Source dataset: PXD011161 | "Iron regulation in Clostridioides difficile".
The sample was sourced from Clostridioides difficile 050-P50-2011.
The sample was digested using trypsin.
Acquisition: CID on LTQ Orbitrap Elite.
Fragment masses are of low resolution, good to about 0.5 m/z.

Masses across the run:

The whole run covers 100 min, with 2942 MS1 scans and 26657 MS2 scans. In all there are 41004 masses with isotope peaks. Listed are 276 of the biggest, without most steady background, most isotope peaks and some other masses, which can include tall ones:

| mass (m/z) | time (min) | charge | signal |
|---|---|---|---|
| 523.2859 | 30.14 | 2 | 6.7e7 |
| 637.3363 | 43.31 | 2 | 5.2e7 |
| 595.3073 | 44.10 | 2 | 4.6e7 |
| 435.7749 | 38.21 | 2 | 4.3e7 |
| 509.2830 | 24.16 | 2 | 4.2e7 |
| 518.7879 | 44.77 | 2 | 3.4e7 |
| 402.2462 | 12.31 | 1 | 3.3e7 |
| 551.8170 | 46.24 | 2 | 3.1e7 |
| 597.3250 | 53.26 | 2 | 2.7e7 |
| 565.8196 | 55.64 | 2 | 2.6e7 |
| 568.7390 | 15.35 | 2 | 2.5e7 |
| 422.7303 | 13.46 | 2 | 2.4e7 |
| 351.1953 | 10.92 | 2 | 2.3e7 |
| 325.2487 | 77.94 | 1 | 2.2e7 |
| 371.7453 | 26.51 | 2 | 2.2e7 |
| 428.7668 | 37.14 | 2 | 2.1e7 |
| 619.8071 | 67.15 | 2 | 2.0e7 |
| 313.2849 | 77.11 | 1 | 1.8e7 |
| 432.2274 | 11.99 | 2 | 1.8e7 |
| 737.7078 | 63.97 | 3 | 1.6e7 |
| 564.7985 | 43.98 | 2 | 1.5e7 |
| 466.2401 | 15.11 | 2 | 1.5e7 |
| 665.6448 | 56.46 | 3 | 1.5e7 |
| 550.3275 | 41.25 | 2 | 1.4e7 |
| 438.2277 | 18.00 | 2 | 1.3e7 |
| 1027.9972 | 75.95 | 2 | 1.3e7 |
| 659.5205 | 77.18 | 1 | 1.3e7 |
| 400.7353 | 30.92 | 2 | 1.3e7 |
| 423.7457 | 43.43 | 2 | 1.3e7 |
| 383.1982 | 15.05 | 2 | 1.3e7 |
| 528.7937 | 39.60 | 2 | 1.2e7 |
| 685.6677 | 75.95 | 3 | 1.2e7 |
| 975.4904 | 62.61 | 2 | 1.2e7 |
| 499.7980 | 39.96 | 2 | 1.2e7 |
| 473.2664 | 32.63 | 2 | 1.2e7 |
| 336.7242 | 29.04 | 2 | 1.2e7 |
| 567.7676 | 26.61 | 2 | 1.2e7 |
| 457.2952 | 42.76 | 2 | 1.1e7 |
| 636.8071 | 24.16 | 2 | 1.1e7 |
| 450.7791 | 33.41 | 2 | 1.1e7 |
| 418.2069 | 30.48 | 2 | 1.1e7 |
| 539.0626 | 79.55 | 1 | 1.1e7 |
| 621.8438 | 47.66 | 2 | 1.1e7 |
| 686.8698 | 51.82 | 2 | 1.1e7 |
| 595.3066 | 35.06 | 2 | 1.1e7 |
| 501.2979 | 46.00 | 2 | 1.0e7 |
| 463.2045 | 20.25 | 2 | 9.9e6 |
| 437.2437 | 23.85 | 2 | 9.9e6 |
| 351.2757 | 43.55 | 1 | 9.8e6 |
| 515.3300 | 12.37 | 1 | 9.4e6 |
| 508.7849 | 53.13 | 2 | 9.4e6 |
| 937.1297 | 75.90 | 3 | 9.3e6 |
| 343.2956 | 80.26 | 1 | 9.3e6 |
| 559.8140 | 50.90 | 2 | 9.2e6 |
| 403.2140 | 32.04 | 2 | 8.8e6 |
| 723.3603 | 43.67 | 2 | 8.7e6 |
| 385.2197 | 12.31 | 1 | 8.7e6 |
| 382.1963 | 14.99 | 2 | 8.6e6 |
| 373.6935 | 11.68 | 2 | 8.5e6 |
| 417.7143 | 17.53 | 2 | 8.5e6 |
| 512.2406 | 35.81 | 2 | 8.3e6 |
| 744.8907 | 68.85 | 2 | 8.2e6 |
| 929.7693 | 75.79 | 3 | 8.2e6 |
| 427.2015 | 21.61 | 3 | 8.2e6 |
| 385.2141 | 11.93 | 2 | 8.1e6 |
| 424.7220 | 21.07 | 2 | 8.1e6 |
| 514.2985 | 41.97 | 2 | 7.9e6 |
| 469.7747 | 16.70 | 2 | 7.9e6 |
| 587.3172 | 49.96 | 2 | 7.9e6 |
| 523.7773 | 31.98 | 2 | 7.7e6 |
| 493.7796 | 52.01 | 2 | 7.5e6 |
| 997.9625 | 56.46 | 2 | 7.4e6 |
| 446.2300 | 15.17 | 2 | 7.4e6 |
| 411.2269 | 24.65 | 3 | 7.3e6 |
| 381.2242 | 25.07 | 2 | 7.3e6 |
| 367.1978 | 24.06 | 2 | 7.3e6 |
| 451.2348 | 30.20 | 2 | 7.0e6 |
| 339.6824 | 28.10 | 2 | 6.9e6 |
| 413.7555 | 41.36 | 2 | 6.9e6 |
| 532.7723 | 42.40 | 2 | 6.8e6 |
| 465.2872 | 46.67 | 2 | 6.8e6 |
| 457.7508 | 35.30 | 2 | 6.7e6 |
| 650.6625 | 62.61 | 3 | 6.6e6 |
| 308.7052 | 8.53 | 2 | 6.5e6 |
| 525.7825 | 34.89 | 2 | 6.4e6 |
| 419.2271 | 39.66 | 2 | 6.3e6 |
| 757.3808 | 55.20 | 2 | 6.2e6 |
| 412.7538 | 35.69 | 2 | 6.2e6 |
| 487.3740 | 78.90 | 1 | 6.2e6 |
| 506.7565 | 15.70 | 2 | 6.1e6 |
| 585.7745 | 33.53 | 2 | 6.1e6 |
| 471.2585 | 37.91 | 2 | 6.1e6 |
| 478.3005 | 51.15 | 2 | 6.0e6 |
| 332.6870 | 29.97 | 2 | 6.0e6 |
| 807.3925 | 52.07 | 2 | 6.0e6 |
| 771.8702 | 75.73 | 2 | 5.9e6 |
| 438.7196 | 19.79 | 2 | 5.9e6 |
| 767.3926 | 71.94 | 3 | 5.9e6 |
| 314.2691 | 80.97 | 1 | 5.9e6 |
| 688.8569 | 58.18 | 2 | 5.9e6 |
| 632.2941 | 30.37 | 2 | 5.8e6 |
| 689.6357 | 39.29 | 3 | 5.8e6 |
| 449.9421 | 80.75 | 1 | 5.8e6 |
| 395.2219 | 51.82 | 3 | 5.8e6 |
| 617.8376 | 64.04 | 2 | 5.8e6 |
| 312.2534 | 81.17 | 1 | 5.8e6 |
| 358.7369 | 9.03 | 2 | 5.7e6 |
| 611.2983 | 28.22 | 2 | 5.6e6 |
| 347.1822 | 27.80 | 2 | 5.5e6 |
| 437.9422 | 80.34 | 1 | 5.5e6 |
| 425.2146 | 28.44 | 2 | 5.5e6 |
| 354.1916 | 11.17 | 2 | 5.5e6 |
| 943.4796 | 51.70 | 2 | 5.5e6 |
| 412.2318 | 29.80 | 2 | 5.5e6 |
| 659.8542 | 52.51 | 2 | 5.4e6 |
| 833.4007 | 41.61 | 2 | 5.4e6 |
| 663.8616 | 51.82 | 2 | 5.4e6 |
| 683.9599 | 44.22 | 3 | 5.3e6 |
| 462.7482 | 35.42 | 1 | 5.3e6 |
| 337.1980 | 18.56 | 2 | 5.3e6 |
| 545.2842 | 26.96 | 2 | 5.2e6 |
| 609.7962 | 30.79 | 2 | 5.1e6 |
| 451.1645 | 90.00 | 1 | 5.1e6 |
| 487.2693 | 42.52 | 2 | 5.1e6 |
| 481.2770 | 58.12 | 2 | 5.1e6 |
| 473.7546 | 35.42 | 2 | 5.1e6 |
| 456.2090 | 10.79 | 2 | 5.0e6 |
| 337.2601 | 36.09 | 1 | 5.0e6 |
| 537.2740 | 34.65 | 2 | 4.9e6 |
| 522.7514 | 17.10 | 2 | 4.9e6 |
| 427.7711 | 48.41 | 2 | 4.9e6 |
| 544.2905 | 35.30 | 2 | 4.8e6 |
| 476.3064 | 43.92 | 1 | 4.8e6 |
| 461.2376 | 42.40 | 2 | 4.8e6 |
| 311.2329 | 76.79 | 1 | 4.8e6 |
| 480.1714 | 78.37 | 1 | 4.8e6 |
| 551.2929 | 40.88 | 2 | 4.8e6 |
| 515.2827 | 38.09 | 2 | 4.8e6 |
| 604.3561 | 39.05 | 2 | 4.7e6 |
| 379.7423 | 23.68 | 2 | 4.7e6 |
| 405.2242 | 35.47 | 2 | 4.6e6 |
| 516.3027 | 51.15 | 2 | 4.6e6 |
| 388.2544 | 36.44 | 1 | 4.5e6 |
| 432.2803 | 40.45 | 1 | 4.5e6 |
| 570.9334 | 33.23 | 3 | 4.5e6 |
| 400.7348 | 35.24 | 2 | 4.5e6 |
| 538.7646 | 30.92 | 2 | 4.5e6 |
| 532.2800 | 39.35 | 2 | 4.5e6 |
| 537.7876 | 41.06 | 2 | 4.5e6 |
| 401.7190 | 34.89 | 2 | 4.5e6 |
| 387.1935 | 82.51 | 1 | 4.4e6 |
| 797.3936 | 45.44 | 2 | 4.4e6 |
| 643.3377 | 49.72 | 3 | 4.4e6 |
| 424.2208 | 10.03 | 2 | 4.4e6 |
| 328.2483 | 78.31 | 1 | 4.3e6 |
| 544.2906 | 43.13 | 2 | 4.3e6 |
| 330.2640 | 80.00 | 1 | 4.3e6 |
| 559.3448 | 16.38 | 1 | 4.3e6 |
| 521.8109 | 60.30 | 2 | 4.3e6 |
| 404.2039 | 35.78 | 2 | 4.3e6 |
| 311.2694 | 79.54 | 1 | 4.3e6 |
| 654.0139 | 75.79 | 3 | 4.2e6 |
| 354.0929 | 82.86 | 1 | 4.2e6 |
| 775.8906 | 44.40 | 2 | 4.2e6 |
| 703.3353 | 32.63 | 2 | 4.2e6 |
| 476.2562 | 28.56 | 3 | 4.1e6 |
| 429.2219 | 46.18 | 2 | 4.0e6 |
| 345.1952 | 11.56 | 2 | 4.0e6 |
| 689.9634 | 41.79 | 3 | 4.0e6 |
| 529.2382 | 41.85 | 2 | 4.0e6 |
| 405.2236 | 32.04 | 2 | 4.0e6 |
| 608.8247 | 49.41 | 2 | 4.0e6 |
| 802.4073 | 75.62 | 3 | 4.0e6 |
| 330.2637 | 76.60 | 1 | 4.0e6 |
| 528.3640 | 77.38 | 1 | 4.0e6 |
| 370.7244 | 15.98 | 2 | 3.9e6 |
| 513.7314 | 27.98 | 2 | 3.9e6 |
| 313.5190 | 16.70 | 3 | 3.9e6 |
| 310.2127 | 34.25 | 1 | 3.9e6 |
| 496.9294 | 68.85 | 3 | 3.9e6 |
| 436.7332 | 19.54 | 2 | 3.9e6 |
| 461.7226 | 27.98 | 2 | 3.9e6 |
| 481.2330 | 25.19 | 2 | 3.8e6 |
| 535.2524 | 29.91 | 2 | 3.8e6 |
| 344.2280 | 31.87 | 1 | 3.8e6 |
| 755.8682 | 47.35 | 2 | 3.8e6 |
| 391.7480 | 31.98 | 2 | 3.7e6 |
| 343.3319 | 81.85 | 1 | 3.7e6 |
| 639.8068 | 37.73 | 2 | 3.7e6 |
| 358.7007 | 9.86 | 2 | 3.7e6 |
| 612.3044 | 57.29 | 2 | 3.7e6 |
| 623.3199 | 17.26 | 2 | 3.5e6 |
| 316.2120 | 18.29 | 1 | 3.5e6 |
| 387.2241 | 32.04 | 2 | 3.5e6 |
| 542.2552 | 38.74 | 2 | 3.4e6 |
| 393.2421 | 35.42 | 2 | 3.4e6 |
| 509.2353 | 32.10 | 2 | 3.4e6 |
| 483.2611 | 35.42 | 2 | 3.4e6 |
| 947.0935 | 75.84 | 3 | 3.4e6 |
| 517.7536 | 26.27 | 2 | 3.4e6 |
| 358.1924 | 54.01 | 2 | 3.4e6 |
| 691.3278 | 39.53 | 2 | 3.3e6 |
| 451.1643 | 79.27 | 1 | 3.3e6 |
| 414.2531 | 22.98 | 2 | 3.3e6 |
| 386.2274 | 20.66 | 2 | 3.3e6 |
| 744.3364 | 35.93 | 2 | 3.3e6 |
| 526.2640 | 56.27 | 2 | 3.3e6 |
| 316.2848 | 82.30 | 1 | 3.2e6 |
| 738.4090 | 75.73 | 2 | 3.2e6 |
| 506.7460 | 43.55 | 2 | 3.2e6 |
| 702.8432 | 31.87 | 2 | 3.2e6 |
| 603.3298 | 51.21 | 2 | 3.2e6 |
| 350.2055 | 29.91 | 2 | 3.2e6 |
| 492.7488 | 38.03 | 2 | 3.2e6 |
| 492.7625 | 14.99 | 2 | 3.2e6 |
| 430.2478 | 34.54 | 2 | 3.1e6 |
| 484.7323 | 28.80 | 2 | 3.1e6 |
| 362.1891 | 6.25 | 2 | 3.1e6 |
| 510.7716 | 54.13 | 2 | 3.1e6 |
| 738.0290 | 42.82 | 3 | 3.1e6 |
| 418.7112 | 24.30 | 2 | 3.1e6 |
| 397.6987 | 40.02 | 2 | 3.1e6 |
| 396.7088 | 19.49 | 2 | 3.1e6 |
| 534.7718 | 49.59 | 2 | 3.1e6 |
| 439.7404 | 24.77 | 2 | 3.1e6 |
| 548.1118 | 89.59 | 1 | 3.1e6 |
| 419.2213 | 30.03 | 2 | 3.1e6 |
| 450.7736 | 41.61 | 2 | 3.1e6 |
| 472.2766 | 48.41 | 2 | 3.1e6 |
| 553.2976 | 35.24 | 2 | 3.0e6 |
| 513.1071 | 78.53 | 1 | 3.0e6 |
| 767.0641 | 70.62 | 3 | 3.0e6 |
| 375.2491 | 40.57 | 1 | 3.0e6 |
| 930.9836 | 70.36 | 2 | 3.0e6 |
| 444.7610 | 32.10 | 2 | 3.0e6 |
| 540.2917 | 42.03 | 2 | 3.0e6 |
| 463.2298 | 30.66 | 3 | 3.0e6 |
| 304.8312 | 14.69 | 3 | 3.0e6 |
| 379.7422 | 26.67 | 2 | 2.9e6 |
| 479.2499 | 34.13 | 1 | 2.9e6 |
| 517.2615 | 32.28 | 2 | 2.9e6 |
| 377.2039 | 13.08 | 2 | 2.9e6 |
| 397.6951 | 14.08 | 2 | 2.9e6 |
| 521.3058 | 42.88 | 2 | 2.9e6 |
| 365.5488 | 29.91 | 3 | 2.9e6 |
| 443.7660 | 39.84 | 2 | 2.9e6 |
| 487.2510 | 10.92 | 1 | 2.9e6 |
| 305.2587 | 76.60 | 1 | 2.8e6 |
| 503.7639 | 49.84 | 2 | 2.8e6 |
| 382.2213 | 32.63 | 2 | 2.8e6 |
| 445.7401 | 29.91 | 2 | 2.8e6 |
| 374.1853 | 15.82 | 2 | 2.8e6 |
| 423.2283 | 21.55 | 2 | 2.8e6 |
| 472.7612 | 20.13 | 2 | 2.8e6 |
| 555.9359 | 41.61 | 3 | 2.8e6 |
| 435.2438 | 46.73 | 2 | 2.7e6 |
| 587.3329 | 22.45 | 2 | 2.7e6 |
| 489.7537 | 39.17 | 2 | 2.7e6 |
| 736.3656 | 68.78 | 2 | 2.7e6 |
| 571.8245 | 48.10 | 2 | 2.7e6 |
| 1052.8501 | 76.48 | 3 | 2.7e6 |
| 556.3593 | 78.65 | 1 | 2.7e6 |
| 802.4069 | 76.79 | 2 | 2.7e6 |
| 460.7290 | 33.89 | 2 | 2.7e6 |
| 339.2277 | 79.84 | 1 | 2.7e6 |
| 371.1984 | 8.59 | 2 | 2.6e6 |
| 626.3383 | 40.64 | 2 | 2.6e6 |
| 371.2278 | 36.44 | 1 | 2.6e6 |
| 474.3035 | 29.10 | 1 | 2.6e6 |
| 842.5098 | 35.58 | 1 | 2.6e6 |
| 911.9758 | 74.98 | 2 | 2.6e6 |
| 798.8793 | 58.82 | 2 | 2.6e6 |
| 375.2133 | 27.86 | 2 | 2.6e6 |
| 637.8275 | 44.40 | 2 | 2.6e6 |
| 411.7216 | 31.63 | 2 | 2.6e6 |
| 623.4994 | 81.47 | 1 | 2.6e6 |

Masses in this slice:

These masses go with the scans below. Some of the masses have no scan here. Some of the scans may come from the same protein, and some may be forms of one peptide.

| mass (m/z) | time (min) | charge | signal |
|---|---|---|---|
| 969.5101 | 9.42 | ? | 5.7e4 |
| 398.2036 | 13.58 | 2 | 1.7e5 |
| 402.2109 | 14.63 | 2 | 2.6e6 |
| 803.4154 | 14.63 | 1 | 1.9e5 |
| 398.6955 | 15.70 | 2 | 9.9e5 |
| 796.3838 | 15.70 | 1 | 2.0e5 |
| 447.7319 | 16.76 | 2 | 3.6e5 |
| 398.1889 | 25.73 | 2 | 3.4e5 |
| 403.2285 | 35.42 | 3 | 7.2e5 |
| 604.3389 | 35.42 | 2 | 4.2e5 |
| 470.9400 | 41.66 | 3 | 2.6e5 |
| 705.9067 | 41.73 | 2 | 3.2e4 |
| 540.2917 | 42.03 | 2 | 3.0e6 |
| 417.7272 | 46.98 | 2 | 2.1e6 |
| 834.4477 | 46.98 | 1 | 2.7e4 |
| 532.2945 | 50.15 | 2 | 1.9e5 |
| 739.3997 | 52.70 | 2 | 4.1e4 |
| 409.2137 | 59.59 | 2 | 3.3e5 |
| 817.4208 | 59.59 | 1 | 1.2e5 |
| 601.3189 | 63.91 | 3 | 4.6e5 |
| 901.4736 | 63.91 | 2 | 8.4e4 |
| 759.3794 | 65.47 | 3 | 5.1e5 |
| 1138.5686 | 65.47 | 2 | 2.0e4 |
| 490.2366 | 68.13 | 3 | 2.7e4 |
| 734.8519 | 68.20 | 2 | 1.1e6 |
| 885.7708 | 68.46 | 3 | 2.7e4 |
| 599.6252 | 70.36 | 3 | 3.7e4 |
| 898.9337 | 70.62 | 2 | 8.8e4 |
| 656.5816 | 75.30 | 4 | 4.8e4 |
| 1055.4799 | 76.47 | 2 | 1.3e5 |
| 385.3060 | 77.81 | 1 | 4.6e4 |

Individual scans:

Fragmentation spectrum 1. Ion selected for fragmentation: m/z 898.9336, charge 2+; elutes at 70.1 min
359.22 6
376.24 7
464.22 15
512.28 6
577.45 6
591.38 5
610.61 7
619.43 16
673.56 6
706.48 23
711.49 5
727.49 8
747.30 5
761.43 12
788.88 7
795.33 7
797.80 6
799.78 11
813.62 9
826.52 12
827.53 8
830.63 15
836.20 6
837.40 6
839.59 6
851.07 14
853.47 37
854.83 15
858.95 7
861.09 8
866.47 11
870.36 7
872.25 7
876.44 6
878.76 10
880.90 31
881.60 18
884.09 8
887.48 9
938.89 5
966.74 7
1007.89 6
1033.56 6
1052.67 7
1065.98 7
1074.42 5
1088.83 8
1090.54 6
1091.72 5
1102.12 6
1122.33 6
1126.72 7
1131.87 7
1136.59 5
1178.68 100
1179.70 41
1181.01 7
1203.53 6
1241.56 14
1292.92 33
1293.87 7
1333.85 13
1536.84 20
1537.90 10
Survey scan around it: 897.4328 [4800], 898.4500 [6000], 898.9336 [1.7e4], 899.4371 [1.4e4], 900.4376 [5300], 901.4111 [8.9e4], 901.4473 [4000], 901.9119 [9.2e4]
Peak identities: 464.22 is y4 | 577.45 is y5 | 706.48 is y6 | 853.47 is y7 | 966.74 is y8 | 1178.68 is y10 | 1292.92 is y11 | 711.49 is y12²⁺ | 1536.84 is y13 | 376.24 is b3 | 619.43 is b5 | 1333.85 is b11 | 813.62 is b7-H2O | 1203.53 is b10-NH3 | 591.38 is a5 | 1179.70 is y10 M+1 | 1293.87 is y11 M+1 | 1537.90 is y13 M+1
Proposed sequence: FIDENPDLFEITESK
Match confidence: secure, 99%

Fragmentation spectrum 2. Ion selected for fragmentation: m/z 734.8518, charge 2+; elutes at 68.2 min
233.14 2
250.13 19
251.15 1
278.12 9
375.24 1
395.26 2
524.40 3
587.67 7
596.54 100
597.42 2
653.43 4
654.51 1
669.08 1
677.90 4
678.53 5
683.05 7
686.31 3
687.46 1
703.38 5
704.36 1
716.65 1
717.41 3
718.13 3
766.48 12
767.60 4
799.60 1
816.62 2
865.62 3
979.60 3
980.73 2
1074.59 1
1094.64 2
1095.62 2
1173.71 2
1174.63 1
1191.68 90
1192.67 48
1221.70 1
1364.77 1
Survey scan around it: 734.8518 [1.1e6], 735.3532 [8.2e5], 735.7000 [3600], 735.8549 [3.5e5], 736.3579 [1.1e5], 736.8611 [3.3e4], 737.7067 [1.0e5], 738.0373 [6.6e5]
Peak identities: 524.40 is y4 | 653.43 is y5 | 766.48 is y6 | 865.62 is y7 | 979.60 is y8 | 1094.64 is y9 | 1191.68 is y10 | 596.54 is y10²⁺ | 677.90 is y11²⁺ | 278.12 is b2 | 375.24 is b3 | 703.38 is b6 | 1074.59 is b9 | 1173.71 is y10-H2O | 686.31 is b6-NH3 | 250.13 is a2 | 654.51 is y5 M+1 | 687.46 is b6-NH3 M+1 | 704.36 is b6 M+1 | 767.60 is y6 M+1 | 980.73 is y8 M+1 | 1095.62 is y9 M+1 | 1192.67 is y10 M+1
Proposed sequence: NYPDNVIEEFTK
Match confidence: secure, 99%

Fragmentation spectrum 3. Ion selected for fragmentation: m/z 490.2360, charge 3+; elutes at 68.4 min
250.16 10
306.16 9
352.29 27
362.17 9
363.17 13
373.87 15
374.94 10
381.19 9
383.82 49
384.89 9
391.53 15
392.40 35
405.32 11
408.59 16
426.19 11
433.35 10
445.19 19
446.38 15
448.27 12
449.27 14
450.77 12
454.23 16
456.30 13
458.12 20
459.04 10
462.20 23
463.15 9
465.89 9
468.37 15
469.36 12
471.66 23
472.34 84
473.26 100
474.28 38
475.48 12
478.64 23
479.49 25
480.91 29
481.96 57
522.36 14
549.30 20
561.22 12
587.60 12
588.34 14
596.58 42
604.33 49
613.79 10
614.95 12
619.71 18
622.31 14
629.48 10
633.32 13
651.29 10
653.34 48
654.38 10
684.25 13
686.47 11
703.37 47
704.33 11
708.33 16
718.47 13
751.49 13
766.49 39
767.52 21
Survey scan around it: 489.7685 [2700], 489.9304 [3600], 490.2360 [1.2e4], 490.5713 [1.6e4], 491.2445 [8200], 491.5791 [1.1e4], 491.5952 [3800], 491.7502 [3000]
Same neutral mass as scan 2, at another charge and at about the same time. Shared peaks include that scan's b6, y5, y6 and y10²⁺.
Peak identities: 653.34 is y5 | 766.49 is y6 | 383.82 is y6²⁺ | 433.35 is y7²⁺ | 596.58 is y10²⁺ | 604.33 is b5 | 703.37 is b6 | 352.29 is b6²⁺ | 473.26 is b8²⁺ | 472.34 is b4-H2O | 250.16 is a2 | 654.38 is y5 M+1 | 704.33 is b6 M+1 | 767.52 is y6 M+1
Proposed sequence: NYPDNVIEEFTK
Match confidence: probable, 90%

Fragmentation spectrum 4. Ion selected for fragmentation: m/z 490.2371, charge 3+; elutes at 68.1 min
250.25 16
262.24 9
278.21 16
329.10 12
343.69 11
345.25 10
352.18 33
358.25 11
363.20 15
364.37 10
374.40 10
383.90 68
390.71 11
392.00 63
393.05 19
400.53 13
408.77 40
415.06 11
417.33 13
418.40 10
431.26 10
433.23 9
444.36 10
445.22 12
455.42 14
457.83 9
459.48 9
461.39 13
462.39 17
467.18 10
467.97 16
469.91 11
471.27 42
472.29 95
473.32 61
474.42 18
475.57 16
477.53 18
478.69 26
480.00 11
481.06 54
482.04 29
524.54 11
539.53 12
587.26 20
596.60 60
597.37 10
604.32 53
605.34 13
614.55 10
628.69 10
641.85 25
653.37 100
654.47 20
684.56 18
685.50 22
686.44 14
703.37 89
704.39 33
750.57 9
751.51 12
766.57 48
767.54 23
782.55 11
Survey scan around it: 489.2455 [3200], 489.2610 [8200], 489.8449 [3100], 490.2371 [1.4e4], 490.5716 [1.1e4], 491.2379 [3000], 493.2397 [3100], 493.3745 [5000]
Same neutral mass as scan 2, in a different charge state and at about the same time. Shared peaks include that scan's b2, b6, y5, y6 and y10²⁺.
Peak identities: 653.37 is y5 | 766.57 is y6 | 383.90 is y6²⁺ | 433.23 is y7²⁺ | 596.60 is y10²⁺ | 278.21 is b2 | 604.32 is b5 | 703.37 is b6 | 352.18 is b6²⁺ | 408.77 is b7²⁺ | 250.25 is a2 | 605.34 is b5 M+1 | 654.47 is y5 M+1 | 704.39 is b6 M+1 | 767.54 is y6 M+1
Proposed sequence: NYPDNVIEEFTK
Match confidence: probable, 90%

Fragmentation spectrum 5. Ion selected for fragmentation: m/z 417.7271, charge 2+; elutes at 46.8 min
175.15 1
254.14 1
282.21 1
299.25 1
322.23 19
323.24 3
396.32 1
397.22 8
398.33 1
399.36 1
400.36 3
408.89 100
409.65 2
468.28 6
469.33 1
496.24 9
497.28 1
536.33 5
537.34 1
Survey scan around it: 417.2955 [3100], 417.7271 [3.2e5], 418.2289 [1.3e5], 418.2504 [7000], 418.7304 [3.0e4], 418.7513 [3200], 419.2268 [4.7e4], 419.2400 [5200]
Peak identities: 322.23 is y2 | 536.33 is y4 | 397.22 is b4-NH3 | 496.24 is b5-NH3 | 408.89 is parent-H2O²⁺ | 398.33 is b4-NH3 M+1 | 497.28 is b5-NH3 M+1 | 537.34 is y4 M+1
Proposed sequence: QGIDVFR
Match confidence: probable, 95%

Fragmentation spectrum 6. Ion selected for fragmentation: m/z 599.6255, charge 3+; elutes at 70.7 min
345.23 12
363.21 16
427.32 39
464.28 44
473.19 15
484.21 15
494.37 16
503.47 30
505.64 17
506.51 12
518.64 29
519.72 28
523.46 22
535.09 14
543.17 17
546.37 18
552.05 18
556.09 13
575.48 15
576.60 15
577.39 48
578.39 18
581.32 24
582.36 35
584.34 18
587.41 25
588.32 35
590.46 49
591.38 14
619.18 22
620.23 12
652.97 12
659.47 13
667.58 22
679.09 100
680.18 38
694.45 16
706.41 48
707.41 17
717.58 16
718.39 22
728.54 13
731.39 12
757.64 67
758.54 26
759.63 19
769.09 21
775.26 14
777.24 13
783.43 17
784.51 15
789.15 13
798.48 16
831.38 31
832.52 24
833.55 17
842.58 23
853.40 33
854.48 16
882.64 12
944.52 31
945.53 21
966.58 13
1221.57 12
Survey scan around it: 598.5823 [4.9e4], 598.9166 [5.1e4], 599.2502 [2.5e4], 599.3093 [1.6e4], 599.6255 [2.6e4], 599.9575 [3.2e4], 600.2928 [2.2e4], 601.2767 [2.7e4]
The same neutral mass as scan 1, at another charge. The peaks in common include scan 1's y4, y5, y6, y7 and y8.
Peak identities: 363.21 is y3 | 464.28 is y4 | 577.39 is y5 | 706.41 is y6 | 853.40 is y7 | 427.32 is y7²⁺ | 966.58 is y8 | 769.09 is y13²⁺ | 831.38 is b7 | 944.52 is b8 | 546.37 is b9²⁺ | 667.58 is b11²⁺ | 345.23 is y3-H2O | 578.39 is y5 M+1 | 707.41 is y6 M+1 | 854.48 is y7 M+1 | 945.53 is b8 M+1
Proposed sequence: FIDENPDLFEITESK
Match confidence: secure, 99%

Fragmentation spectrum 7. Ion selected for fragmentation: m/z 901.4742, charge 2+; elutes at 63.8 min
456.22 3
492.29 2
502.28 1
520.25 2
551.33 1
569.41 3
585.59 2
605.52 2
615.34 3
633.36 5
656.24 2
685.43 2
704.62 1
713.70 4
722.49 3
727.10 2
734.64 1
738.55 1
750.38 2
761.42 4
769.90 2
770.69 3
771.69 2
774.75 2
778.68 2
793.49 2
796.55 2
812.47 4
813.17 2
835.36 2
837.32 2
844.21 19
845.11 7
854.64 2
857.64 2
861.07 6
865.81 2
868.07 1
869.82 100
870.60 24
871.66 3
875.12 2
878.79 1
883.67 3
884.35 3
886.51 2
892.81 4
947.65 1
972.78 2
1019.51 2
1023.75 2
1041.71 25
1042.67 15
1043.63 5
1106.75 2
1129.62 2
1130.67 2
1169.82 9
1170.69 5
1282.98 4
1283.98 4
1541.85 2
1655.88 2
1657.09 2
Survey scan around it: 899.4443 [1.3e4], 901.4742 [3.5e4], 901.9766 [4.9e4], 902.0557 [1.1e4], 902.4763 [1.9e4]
Peak identities: 1041.71 is y9 | 1169.82 is y10 | 1282.98 is y11 | 844.21 is y15²⁺ | 520.25 is b5 | 633.36 is b6 | 761.42 is b7 | 722.49 is b13²⁺ | 1023.75 is y9-H2O | 615.34 is b6-H2O | 892.81 is parent-H2O²⁺ | 1042.67 is y9 M+1 | 1170.69 is y10 M+1
Proposed sequence: DM(+15.99)SGLLKPYSAYTLVK
Match confidence: secure, 99%

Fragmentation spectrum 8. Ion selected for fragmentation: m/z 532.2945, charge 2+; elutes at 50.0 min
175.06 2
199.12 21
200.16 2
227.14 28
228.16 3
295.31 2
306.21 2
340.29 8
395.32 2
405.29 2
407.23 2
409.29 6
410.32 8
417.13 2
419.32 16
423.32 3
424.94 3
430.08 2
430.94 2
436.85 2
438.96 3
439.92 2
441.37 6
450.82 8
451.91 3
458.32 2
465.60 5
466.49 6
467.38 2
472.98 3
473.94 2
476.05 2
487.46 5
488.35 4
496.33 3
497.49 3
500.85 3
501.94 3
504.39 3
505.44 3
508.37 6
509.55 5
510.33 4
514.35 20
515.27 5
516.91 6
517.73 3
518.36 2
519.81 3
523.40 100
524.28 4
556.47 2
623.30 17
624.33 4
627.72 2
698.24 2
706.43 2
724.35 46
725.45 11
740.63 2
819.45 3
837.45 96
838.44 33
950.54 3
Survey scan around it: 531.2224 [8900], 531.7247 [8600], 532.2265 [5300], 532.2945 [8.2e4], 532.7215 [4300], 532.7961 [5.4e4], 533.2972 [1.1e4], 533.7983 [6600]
Peak identities: 306.21 is y2 | 407.23 is y3 | 508.37 is y4 | 623.30 is y5 | 724.35 is y6 | 837.45 is y7 | 419.32 is y7²⁺ | 950.54 is y8 | 227.14 is b2 | 340.29 is b3 | 441.37 is b4 | 556.47 is b5 | 819.45 is y7-H2O | 423.32 is b4-H2O | 199.12 is a2 | 523.40 is parent-H2O²⁺ | 624.33 is y5 M+1 | 725.45 is y6 M+1 | 838.44 is y7 M+1
Proposed sequence: LLLTDTTMR
Match confidence: secure, 99%

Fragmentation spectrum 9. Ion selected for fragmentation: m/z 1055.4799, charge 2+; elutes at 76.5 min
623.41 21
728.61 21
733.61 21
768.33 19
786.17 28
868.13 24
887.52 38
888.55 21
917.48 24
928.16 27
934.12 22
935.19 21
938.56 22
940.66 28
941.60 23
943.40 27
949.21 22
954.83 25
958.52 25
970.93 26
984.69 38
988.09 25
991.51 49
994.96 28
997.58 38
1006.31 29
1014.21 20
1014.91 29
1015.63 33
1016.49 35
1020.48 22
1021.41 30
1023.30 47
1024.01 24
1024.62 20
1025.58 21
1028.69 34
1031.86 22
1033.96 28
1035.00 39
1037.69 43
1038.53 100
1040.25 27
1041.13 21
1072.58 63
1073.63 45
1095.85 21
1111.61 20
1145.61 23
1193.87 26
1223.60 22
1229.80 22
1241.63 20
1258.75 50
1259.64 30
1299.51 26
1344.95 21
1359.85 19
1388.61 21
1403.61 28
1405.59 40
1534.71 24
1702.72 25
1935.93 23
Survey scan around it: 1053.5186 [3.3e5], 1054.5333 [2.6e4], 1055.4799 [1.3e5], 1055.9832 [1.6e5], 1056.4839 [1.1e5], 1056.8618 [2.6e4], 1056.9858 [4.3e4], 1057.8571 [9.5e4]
Peak identities: 623.41 is y5 | 887.52 is y7 | 958.52 is y8 | 1015.63 is y9 | 1072.58 is y10 | 1258.75 is y11 | 1405.59 is y12 | 1534.71 is y13 | 868.13 is y15²⁺ | 1038.53 is b8 | 1223.60 is b11 | 1935.93 is b17 | 1241.63 is y11-NH3 | 1388.61 is y12-NH3 | 1020.48 is b8-H2O | 768.33 is y6-H2O or y13²⁺ | 888.55 is y7 M+1 | 1073.63 is y10 M+1 | 1259.64 is y11 M+1
Proposed sequence: DLFSLEM(+15.99)WGGATYDVAYR
Match confidence: secure, 99%

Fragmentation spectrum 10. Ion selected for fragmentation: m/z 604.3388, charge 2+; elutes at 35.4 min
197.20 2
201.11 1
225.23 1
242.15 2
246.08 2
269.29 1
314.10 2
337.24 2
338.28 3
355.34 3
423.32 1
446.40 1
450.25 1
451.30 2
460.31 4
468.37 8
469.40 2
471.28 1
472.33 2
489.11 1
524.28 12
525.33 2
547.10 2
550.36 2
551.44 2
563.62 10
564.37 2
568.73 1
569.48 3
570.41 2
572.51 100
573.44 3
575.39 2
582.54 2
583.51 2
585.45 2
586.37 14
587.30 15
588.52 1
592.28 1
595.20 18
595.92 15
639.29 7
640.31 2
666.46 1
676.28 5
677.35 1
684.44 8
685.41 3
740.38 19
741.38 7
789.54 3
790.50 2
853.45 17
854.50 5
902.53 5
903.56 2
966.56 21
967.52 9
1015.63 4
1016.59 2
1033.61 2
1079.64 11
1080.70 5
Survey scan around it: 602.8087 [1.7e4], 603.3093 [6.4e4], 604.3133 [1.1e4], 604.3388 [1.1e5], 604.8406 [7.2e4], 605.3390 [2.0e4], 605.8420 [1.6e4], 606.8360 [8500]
Peak identities: 524.28 is y4 | 639.29 is y5 | 740.38 is y6 | 853.45 is y7 | 966.56 is y8 | 1079.64 is y9 | 242.15 is b2 | 355.34 is b3 | 468.37 is b4 | 569.48 is b5 | 684.44 is b6 | 1033.61 is b9 | 337.24 is b3-H2O | 338.28 is b3-NH3 | 551.44 is b5-H2O | 1015.63 is b9-H2O | 595.20 is parent-H2O²⁺ | 469.40 is b4 M+1 | 525.33 is y4 M+1 | 640.31 is y5 M+1 | 685.41 is b6 M+1 | 741.38 is y6 M+1 | 854.50 is y7 M+1 | 967.52 is y8 M+1 | 1080.70 is y9 M+1
Proposed sequence: KLLLTDTTM(+15.99)R
Match confidence: secure, 99%

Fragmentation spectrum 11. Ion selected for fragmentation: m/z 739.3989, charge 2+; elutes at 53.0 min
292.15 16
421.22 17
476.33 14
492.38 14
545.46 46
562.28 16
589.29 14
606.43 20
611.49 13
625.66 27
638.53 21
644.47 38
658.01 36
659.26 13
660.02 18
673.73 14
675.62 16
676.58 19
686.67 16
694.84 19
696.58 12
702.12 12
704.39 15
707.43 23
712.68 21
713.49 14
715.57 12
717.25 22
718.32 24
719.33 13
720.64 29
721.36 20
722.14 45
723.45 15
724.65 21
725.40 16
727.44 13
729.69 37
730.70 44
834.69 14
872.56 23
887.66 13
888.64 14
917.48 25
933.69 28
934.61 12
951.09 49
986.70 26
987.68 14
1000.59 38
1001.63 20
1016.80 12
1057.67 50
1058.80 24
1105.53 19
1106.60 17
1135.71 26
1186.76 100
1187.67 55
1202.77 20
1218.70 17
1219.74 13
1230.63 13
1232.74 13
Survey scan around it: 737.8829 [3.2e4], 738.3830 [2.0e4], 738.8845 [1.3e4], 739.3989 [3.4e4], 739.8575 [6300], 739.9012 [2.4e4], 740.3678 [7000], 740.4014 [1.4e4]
Peak identities: 545.46 is y5 | 644.47 is y6 | 872.56 is y8 | 986.70 is y9 | 1057.67 is y10 | 1186.76 is y11 | 658.01 is y12²⁺ | 292.15 is b2 | 421.22 is b3 | 492.38 is b4 | 606.43 is b5 | 933.69 is b8 | 1105.53 is b10 | 1218.70 is b11 | 589.29 is b5-NH3 | 718.32 is b6-NH3 | 707.43 is a6 | 730.70 is parent-H2O²⁺ | 719.33 is b6-NH3 M+1 | 934.61 is b8 M+1 | 987.68 is y9 M+1 | 1058.80 is y10 M+1 | 1187.67 is y11 M+1 | 1219.74 is b11 M+1
Proposed sequence: YKEANEVVGDIIK
Match confidence: secure, 99%

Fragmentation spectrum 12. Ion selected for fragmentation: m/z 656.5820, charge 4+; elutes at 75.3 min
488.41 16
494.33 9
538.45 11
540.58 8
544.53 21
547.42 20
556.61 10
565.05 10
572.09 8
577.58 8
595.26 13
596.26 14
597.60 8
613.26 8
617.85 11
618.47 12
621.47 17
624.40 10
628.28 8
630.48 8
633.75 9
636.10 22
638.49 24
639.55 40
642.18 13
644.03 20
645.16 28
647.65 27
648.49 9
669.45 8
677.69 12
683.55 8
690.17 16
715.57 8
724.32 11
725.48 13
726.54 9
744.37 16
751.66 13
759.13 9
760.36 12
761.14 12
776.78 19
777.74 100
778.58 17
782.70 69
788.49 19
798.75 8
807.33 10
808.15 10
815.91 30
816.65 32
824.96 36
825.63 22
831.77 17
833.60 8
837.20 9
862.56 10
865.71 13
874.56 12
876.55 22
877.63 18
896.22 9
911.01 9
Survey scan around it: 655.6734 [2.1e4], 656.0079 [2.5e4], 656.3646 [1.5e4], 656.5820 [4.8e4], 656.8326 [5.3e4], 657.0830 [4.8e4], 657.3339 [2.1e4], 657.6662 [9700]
Peak identities: 547.42 is y5 | 618.47 is y6 | 833.60 is y8 | 824.96 is y15²⁺ | 874.56 is y16²⁺ | 876.55 is b7 | 896.22 is b15²⁺ | 683.55 is b11²⁺ or y18³⁺
Proposed sequence: IFDSLNWVENM(+15.99)KPSINTALETGK
Match confidence: probable, 90%

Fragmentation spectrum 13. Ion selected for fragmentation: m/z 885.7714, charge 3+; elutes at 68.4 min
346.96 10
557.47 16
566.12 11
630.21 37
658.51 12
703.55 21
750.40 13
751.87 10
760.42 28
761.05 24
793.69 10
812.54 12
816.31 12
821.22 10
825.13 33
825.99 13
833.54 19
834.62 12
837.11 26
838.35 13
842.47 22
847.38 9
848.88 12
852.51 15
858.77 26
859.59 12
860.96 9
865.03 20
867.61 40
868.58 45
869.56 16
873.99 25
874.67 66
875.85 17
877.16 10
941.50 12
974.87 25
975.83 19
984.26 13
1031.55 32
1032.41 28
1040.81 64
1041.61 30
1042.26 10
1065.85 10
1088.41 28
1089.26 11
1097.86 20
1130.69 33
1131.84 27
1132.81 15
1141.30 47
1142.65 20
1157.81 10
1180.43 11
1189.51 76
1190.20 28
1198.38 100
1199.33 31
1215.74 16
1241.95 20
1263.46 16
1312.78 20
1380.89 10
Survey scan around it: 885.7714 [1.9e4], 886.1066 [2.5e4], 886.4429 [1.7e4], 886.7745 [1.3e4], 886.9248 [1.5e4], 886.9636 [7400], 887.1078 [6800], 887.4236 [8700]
Peak identities: 833.54 is y8 | 1130.69 is y11 | 566.12 is y11²⁺ | 630.21 is y12²⁺ | 703.55 is y13²⁺ | 760.42 is y14²⁺ | 825.13 is y15²⁺ | 874.67 is y16²⁺ | 1040.81 is y18²⁺ | 1198.38 is y21²⁺ | 834.62 is y8 M+1 | 1131.84 is y11 M+1
Proposed sequence: IFDSLNW(+31.99)VENM(+15.99)KPSINTALETGK
Match confidence: outside chance, 35%
Alternative assignments: something else, favoured, 65%

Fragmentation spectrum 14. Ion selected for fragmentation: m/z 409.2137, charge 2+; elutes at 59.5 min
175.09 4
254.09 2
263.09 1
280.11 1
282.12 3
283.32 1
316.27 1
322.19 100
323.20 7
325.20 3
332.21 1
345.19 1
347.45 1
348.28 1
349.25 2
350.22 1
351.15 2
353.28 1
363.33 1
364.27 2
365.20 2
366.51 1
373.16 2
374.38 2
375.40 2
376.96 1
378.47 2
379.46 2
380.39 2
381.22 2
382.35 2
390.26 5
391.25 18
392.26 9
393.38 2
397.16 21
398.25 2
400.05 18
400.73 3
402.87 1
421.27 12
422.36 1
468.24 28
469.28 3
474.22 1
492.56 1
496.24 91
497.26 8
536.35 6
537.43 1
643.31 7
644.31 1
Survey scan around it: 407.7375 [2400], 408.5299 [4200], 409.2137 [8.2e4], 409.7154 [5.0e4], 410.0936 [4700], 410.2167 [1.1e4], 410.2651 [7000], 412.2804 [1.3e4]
Peak identities: 175.09 is y1 | 322.19 is y2 | 421.27 is y3 | 536.35 is y4 | 325.20 is y5²⁺ | 282.12 is b3 | 397.16 is b4 | 496.24 is b5 | 643.31 is b6 | 254.09 is a3 | 468.24 is a5 | 400.05 is parent-H2O²⁺ | 398.25 is b4 M+1 | 422.36 is y3 M+1 | 497.26 is b5 M+1 | 537.43 is y4 M+1 | 644.31 is b6 M+1
Proposed sequence: (-17.03)-QGIDVFR
Match confidence: secure, 99%

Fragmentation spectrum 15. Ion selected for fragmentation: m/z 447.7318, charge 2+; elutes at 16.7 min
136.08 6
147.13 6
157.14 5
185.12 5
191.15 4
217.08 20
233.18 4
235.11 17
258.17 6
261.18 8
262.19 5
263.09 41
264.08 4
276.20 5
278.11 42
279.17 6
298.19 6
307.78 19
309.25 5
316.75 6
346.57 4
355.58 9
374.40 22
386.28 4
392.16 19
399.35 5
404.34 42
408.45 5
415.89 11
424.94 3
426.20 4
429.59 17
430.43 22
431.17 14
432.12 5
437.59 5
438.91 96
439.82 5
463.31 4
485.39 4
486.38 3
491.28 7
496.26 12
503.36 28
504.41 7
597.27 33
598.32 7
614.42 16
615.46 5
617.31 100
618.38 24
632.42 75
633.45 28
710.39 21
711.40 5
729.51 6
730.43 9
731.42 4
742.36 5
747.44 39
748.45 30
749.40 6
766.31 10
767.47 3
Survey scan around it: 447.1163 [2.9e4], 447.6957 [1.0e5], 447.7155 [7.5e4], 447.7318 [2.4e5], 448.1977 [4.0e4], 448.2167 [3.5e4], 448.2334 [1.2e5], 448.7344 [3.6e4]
Peak identities: 147.13 is y1 | 276.20 is y2 | 404.34 is y3 | 503.36 is y4 | 632.42 is y5 | 316.75 is y5²⁺ | 747.44 is y6 | 374.40 is y6²⁺ | 263.09 is b2 | 392.16 is b3 | 491.28 is b4 | 258.17 is y2-H2O | 386.28 is y3-H2O | 485.39 is y4-H2O | 614.42 is y5-H2O | 307.78 is y5-H2O²⁺ | 729.51 is y6-H2O | 235.11 is a2 | 463.31 is a4 | 730.43 is b6-H2O or y6-NH3 | 438.91 is parent-H2O²⁺ | 504.41 is y4 M+1 | 633.45 is y5 M+1
Proposed sequence: FDEVKEK
Match confidence: secure, 99%

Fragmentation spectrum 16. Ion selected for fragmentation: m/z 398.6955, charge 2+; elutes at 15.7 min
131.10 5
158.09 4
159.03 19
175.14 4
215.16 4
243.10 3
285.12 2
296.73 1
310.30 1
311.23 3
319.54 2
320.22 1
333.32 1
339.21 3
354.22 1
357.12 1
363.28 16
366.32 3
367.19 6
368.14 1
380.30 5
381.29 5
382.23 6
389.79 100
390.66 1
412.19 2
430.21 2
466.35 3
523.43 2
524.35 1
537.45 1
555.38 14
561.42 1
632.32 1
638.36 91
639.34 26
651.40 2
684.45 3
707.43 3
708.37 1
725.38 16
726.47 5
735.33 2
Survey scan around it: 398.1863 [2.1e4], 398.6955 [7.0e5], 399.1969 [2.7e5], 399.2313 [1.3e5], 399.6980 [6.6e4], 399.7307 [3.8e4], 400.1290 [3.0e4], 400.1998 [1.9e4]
Peak identities: 367.19 is y3 | 466.35 is y4 | 523.43 is y5 | 638.36 is y6 | 725.38 is y7 | 363.28 is y7²⁺ | 159.03 is b2 | 430.21 is b5 | 707.43 is y7-H2O | 412.19 is b5-H2O | 632.32 is b7-H2O | 131.10 is a2 | 389.79 is parent-H2O²⁺ | 368.14 is y3 M+1 | 524.35 is y5 M+1 | 639.34 is y6 M+1 | 726.47 is y7 M+1
Proposed sequence: ASN(+0.98)GVGYK
Match confidence: probable, 95%

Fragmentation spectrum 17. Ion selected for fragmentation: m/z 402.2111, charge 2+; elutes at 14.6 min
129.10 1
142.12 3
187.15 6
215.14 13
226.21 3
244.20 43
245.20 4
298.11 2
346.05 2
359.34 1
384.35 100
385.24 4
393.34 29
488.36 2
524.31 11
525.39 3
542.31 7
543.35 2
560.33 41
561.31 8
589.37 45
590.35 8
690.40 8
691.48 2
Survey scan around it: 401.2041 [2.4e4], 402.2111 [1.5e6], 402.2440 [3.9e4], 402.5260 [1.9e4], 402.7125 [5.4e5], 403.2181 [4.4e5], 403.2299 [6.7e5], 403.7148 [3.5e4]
Peak identities: 244.20 is y2 | 359.34 is y3 | 488.36 is y4 | 589.37 is y5 | 690.40 is y6 | 215.14 is b2 | 560.33 is b5 | 226.21 is y2-H2O | 542.31 is b5-H2O | 187.15 is a2 | 393.34 is parent-H2O²⁺ | 543.35 is b5-H2O M+1 | 561.31 is b5 M+1 | 590.35 is y5 M+1 | 691.48 is y6 M+1
Proposed sequence: ITTEDPK
Match confidence: secure, 99%

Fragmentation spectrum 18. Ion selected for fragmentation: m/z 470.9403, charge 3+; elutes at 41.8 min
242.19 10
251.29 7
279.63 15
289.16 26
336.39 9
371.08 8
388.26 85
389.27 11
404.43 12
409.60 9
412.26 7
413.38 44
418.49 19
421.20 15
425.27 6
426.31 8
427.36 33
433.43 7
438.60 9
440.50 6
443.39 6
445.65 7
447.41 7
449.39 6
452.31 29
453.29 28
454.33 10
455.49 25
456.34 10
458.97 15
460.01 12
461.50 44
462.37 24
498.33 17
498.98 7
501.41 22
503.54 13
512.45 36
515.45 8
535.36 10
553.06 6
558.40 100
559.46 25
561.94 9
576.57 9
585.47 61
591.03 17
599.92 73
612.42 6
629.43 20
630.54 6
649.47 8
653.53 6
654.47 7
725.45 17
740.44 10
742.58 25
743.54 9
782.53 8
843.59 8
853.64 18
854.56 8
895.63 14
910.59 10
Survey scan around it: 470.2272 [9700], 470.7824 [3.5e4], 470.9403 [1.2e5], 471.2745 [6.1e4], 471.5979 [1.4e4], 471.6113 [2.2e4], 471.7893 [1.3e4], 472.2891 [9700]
Peak identities: 289.16 is y2 | 388.26 is y3 | 501.41 is y4 | 251.29 is y4²⁺ | 558.40 is y5 | 336.39 is y6²⁺ | 585.47 is y11²⁺ | 649.47 is y12²⁺ | 242.19 is b2 | 653.53 is b6 | 740.44 is b7 | 853.64 is b8 | 427.36 is b8²⁺ | 910.59 is b9 | 512.45 is b10²⁺ | 561.94 is b11²⁺ | 654.47 is y6-NH3 | 449.39 is b4-H2O | 503.54 is b10-H2O²⁺ | 553.06 is b11-H2O²⁺ | 389.27 is y3 M+1 | 559.46 is y5 M+1 | 854.56 is b8 M+1
Proposed sequence: LKPQADSLGLVNR
Match confidence: secure, 99%

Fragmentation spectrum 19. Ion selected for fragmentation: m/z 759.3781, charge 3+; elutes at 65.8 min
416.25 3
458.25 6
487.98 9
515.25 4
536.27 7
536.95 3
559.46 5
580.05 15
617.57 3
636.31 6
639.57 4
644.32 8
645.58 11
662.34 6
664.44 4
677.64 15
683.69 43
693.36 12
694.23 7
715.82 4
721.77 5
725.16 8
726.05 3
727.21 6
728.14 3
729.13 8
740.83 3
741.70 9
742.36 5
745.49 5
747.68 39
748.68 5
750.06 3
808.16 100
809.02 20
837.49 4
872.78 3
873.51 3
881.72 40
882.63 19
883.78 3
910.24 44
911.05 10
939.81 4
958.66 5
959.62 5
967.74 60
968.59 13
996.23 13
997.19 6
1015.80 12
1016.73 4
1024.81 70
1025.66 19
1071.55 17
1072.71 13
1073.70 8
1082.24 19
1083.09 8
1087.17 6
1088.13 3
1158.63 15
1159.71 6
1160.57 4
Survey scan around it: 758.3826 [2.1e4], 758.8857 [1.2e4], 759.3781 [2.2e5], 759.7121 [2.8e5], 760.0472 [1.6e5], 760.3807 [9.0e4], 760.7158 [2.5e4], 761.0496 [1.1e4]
Peak identities: 559.46 is y5 | 837.49 is y7 | 487.98 is y8²⁺ | 1071.55 is y9 | 1158.63 is y10 | 580.05 is y10²⁺ | 636.31 is y11²⁺ | 693.36 is y12²⁺ | 729.13 is y13²⁺ | 808.16 is y15²⁺ | 881.72 is y16²⁺ | 910.24 is y17²⁺ | 967.74 is y18²⁺ | 645.58 is y18³⁺ | 996.23 is y19²⁺ | 1024.81 is y20²⁺ | 683.69 is y20³⁺ | 1082.24 is y21²⁺ | 458.25 is b5 | 515.25 is b6 | 662.34 is b7 | 644.32 is b7-H2O | 1015.80 is b20²⁺ or y20-H2O²⁺ | 1072.71 is y9 M+1 | 1159.71 is y10 M+1
Proposed sequence: LDGGN(+0.98)GFTGANISPHYDSLLVK
Match confidence: secure, 98%

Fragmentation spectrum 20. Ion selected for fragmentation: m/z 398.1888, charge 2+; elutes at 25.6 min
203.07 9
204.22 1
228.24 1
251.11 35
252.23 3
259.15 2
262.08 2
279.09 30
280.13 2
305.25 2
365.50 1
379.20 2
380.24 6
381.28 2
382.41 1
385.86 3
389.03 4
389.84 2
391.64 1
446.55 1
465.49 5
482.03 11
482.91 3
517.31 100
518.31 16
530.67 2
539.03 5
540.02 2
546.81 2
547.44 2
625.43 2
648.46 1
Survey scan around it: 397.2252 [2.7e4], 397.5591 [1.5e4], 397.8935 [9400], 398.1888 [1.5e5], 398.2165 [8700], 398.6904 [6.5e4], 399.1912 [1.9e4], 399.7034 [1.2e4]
Peak identities: 517.31 is y5 | 259.15 is y5²⁺ | 279.09 is b2 | 251.11 is a2 | 518.31 is y5 M+1
Proposed sequence: FMPDTGK
Match confidence: probable, 95%

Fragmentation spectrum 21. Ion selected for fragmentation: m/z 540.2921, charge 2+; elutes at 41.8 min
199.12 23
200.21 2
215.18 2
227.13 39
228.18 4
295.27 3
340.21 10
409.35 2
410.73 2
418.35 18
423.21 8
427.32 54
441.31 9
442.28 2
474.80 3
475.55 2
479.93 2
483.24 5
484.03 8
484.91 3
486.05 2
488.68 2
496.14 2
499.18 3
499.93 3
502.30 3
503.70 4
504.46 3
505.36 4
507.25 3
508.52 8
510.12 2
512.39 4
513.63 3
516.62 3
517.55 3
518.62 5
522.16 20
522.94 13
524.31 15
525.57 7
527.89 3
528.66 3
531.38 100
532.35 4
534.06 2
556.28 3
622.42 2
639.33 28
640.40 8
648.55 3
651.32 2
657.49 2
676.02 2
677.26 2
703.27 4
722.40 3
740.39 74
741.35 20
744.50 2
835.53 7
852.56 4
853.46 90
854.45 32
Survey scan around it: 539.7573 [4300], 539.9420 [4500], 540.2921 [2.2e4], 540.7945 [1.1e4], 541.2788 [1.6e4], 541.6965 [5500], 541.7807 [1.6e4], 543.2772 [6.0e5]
Against scan 8, the neutral mass is about 16.00 Da heavier. The peaks in common include that scan's b2, b3, b4 and b5. Shifted by that mass: scan 8's y3 to 423.21, y4 to 524.31, y5 to 639.33, y6 to 740.39, y7 to 853.46.
Peak identities: 423.21 is y3 | 524.31 is y4 | 639.33 is y5 | 740.39 is y6 | 853.46 is y7 | 427.32 is y7²⁺ | 227.13 is b2 | 340.21 is b3 | 441.31 is b4 | 556.28 is b5 | 657.49 is b6 | 507.25 is y4-NH3 | 722.40 is y6-H2O | 418.35 is y7-H2O²⁺ | 199.12 is a2 | 531.38 is parent-H2O²⁺ | 442.28 is b4 M+1 | 640.40 is y5 M+1 | 741.35 is y6 M+1 | 854.45 is y7 M+1
Proposed sequence: LLLTDTTM(+15.99)R
Match confidence: secure, 99%

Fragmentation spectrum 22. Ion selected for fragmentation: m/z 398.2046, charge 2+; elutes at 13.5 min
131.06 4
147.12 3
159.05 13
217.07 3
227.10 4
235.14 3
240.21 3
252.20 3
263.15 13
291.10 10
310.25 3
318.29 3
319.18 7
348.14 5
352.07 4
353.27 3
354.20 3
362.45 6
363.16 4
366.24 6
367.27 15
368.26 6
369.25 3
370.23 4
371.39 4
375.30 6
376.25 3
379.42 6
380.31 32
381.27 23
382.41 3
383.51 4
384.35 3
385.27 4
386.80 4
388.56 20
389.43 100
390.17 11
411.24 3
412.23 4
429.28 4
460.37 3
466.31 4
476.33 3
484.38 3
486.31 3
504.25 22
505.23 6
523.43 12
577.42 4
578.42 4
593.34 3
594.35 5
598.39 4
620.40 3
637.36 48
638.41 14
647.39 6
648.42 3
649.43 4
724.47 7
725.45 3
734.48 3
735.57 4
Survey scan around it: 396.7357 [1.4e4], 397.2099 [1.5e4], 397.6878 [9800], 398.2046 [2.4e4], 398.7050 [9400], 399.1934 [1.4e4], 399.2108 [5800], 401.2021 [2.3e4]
Compared with scan 16, the neutral mass is about 0.98 Da lighter. Shared peaks include that scan's b2, y3, y4 and y5.
Peak identities: 147.12 is y1 | 310.25 is y2 | 367.27 is y3 | 466.31 is y4 | 523.43 is y5 | 637.36 is y6 | 724.47 is y7 | 159.05 is b2 | 429.28 is b5 | 486.31 is b6 | 649.43 is b7 | 620.40 is y6-NH3 | 411.24 is b5-H2O | 412.23 is b5-NH3 | 131.06 is a2 | 389.43 is parent-H2O²⁺ | 390.17 is parent-NH3²⁺ | 638.41 is y6 M+1 | 725.45 is y7 M+1
Proposed sequence: ASNGVGYK
Match confidence: secure, 99%

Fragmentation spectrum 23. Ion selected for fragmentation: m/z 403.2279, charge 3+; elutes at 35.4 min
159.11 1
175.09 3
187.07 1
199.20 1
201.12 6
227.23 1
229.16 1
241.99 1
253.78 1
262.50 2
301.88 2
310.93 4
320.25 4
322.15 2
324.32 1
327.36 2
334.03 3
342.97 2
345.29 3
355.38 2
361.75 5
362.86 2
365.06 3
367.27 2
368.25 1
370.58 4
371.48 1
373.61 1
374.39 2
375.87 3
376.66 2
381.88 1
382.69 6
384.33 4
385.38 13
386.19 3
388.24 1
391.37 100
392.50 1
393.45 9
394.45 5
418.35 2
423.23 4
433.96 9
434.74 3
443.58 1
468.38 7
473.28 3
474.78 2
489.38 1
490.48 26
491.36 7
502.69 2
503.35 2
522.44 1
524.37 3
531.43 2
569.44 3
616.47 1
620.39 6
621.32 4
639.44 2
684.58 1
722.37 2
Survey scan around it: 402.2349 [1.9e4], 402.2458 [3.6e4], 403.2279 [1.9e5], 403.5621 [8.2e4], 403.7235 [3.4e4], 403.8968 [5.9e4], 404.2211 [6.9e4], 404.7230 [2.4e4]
Same neutral mass as scan 10, in a different charge state and at about the same time. Recurring here: that scan's b4, b5 and y4.
Peak identities: 175.09 is y1 | 322.15 is y2 | 423.23 is y3 | 524.37 is y4 | 320.25 is y5²⁺ | 468.38 is b4 | 569.44 is b5 | 393.45 is b7²⁺
Proposed sequence: KLLLTDTTM(+15.99)R
Match confidence: secure, 99%

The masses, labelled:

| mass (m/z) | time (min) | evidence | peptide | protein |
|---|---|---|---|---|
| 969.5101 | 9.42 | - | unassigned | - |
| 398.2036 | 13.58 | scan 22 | ASNGVGYK | pycA |
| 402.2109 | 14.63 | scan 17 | ITTEDPK | pycA |
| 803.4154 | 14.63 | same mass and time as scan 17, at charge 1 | ITTEDPK | pycA |
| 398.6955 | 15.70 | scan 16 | ASN(+0.98)GVGYK | pycA |
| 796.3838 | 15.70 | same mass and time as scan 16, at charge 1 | ASN(+0.98)GVGYK | pycA |
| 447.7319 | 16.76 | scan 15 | FDEVKEK | pycA |
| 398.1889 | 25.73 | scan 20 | FMPDTGK | pycA |
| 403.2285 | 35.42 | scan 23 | KLLLTDTTM(+15.99)R | pycA |
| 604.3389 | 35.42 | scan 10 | KLLLTDTTM(+15.99)R | pycA |
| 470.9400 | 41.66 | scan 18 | LKPQADSLGLVNR | pycA |
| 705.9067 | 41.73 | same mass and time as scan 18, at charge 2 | LKPQADSLGLVNR | pycA |
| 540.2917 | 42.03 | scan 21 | LLLTDTTM(+15.99)R | pycA |
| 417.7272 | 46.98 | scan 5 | QGIDVFR | pycA |
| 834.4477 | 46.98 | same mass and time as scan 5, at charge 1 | QGIDVFR | pycA |
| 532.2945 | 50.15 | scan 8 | LLLTDTTMR | pycA |
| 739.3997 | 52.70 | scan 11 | YKEANEVVGDIIK | pycA |
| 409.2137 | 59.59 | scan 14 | (-17.03)-QGIDVFR | pycA |
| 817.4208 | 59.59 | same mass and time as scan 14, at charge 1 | (-17.03)-QGIDVFR | pycA |
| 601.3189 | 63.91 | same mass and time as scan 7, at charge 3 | DM(+15.99)SGLLKPYSAYTLVK | pycA |
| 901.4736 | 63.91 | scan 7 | DM(+15.99)SGLLKPYSAYTLVK | pycA |
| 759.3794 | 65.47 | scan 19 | LDGGN(+0.98)GFTGANISPHYDSLLVK | pycA |
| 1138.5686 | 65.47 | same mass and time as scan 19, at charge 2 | LDGGN(+0.98)GFTGANISPHYDSLLVK | pycA |
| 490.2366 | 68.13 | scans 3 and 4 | NYPDNVIEEFTK | pycA |
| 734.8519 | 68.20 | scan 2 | NYPDNVIEEFTK | pycA |
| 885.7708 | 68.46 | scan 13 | IFDSLNW(+31.99)VENM(+15.99)KPSINTALETGK (only a guess) | pycA, if the peptide is right |
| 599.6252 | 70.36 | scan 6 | FIDENPDLFEITESK | pycA |
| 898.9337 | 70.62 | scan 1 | FIDENPDLFEITESK | pycA |
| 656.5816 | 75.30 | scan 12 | IFDSLNWVENM(+15.99)KPSINTALETGK | pycA |
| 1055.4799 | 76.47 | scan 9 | DLFSLEM(+15.99)WGGATYDVAYR | pycA |
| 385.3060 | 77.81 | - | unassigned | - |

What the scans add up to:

- Scans 1, 2, 3, 4, 5, 6, 7, 8, 9, 10, 11, 12, 14, 15, 16, 17, 18, 19, 20, 21, 22 and 23: 15 peptides of Pyruvate carboxylase (pycA, Q18CA4). These scans cover residues 349-355, 358-364, 378-399, 451-465, 530-539, 568-585, 613-632, 637-666, 710-725 and 839-871 of its 1143 residues. Scan 13 may belong here too.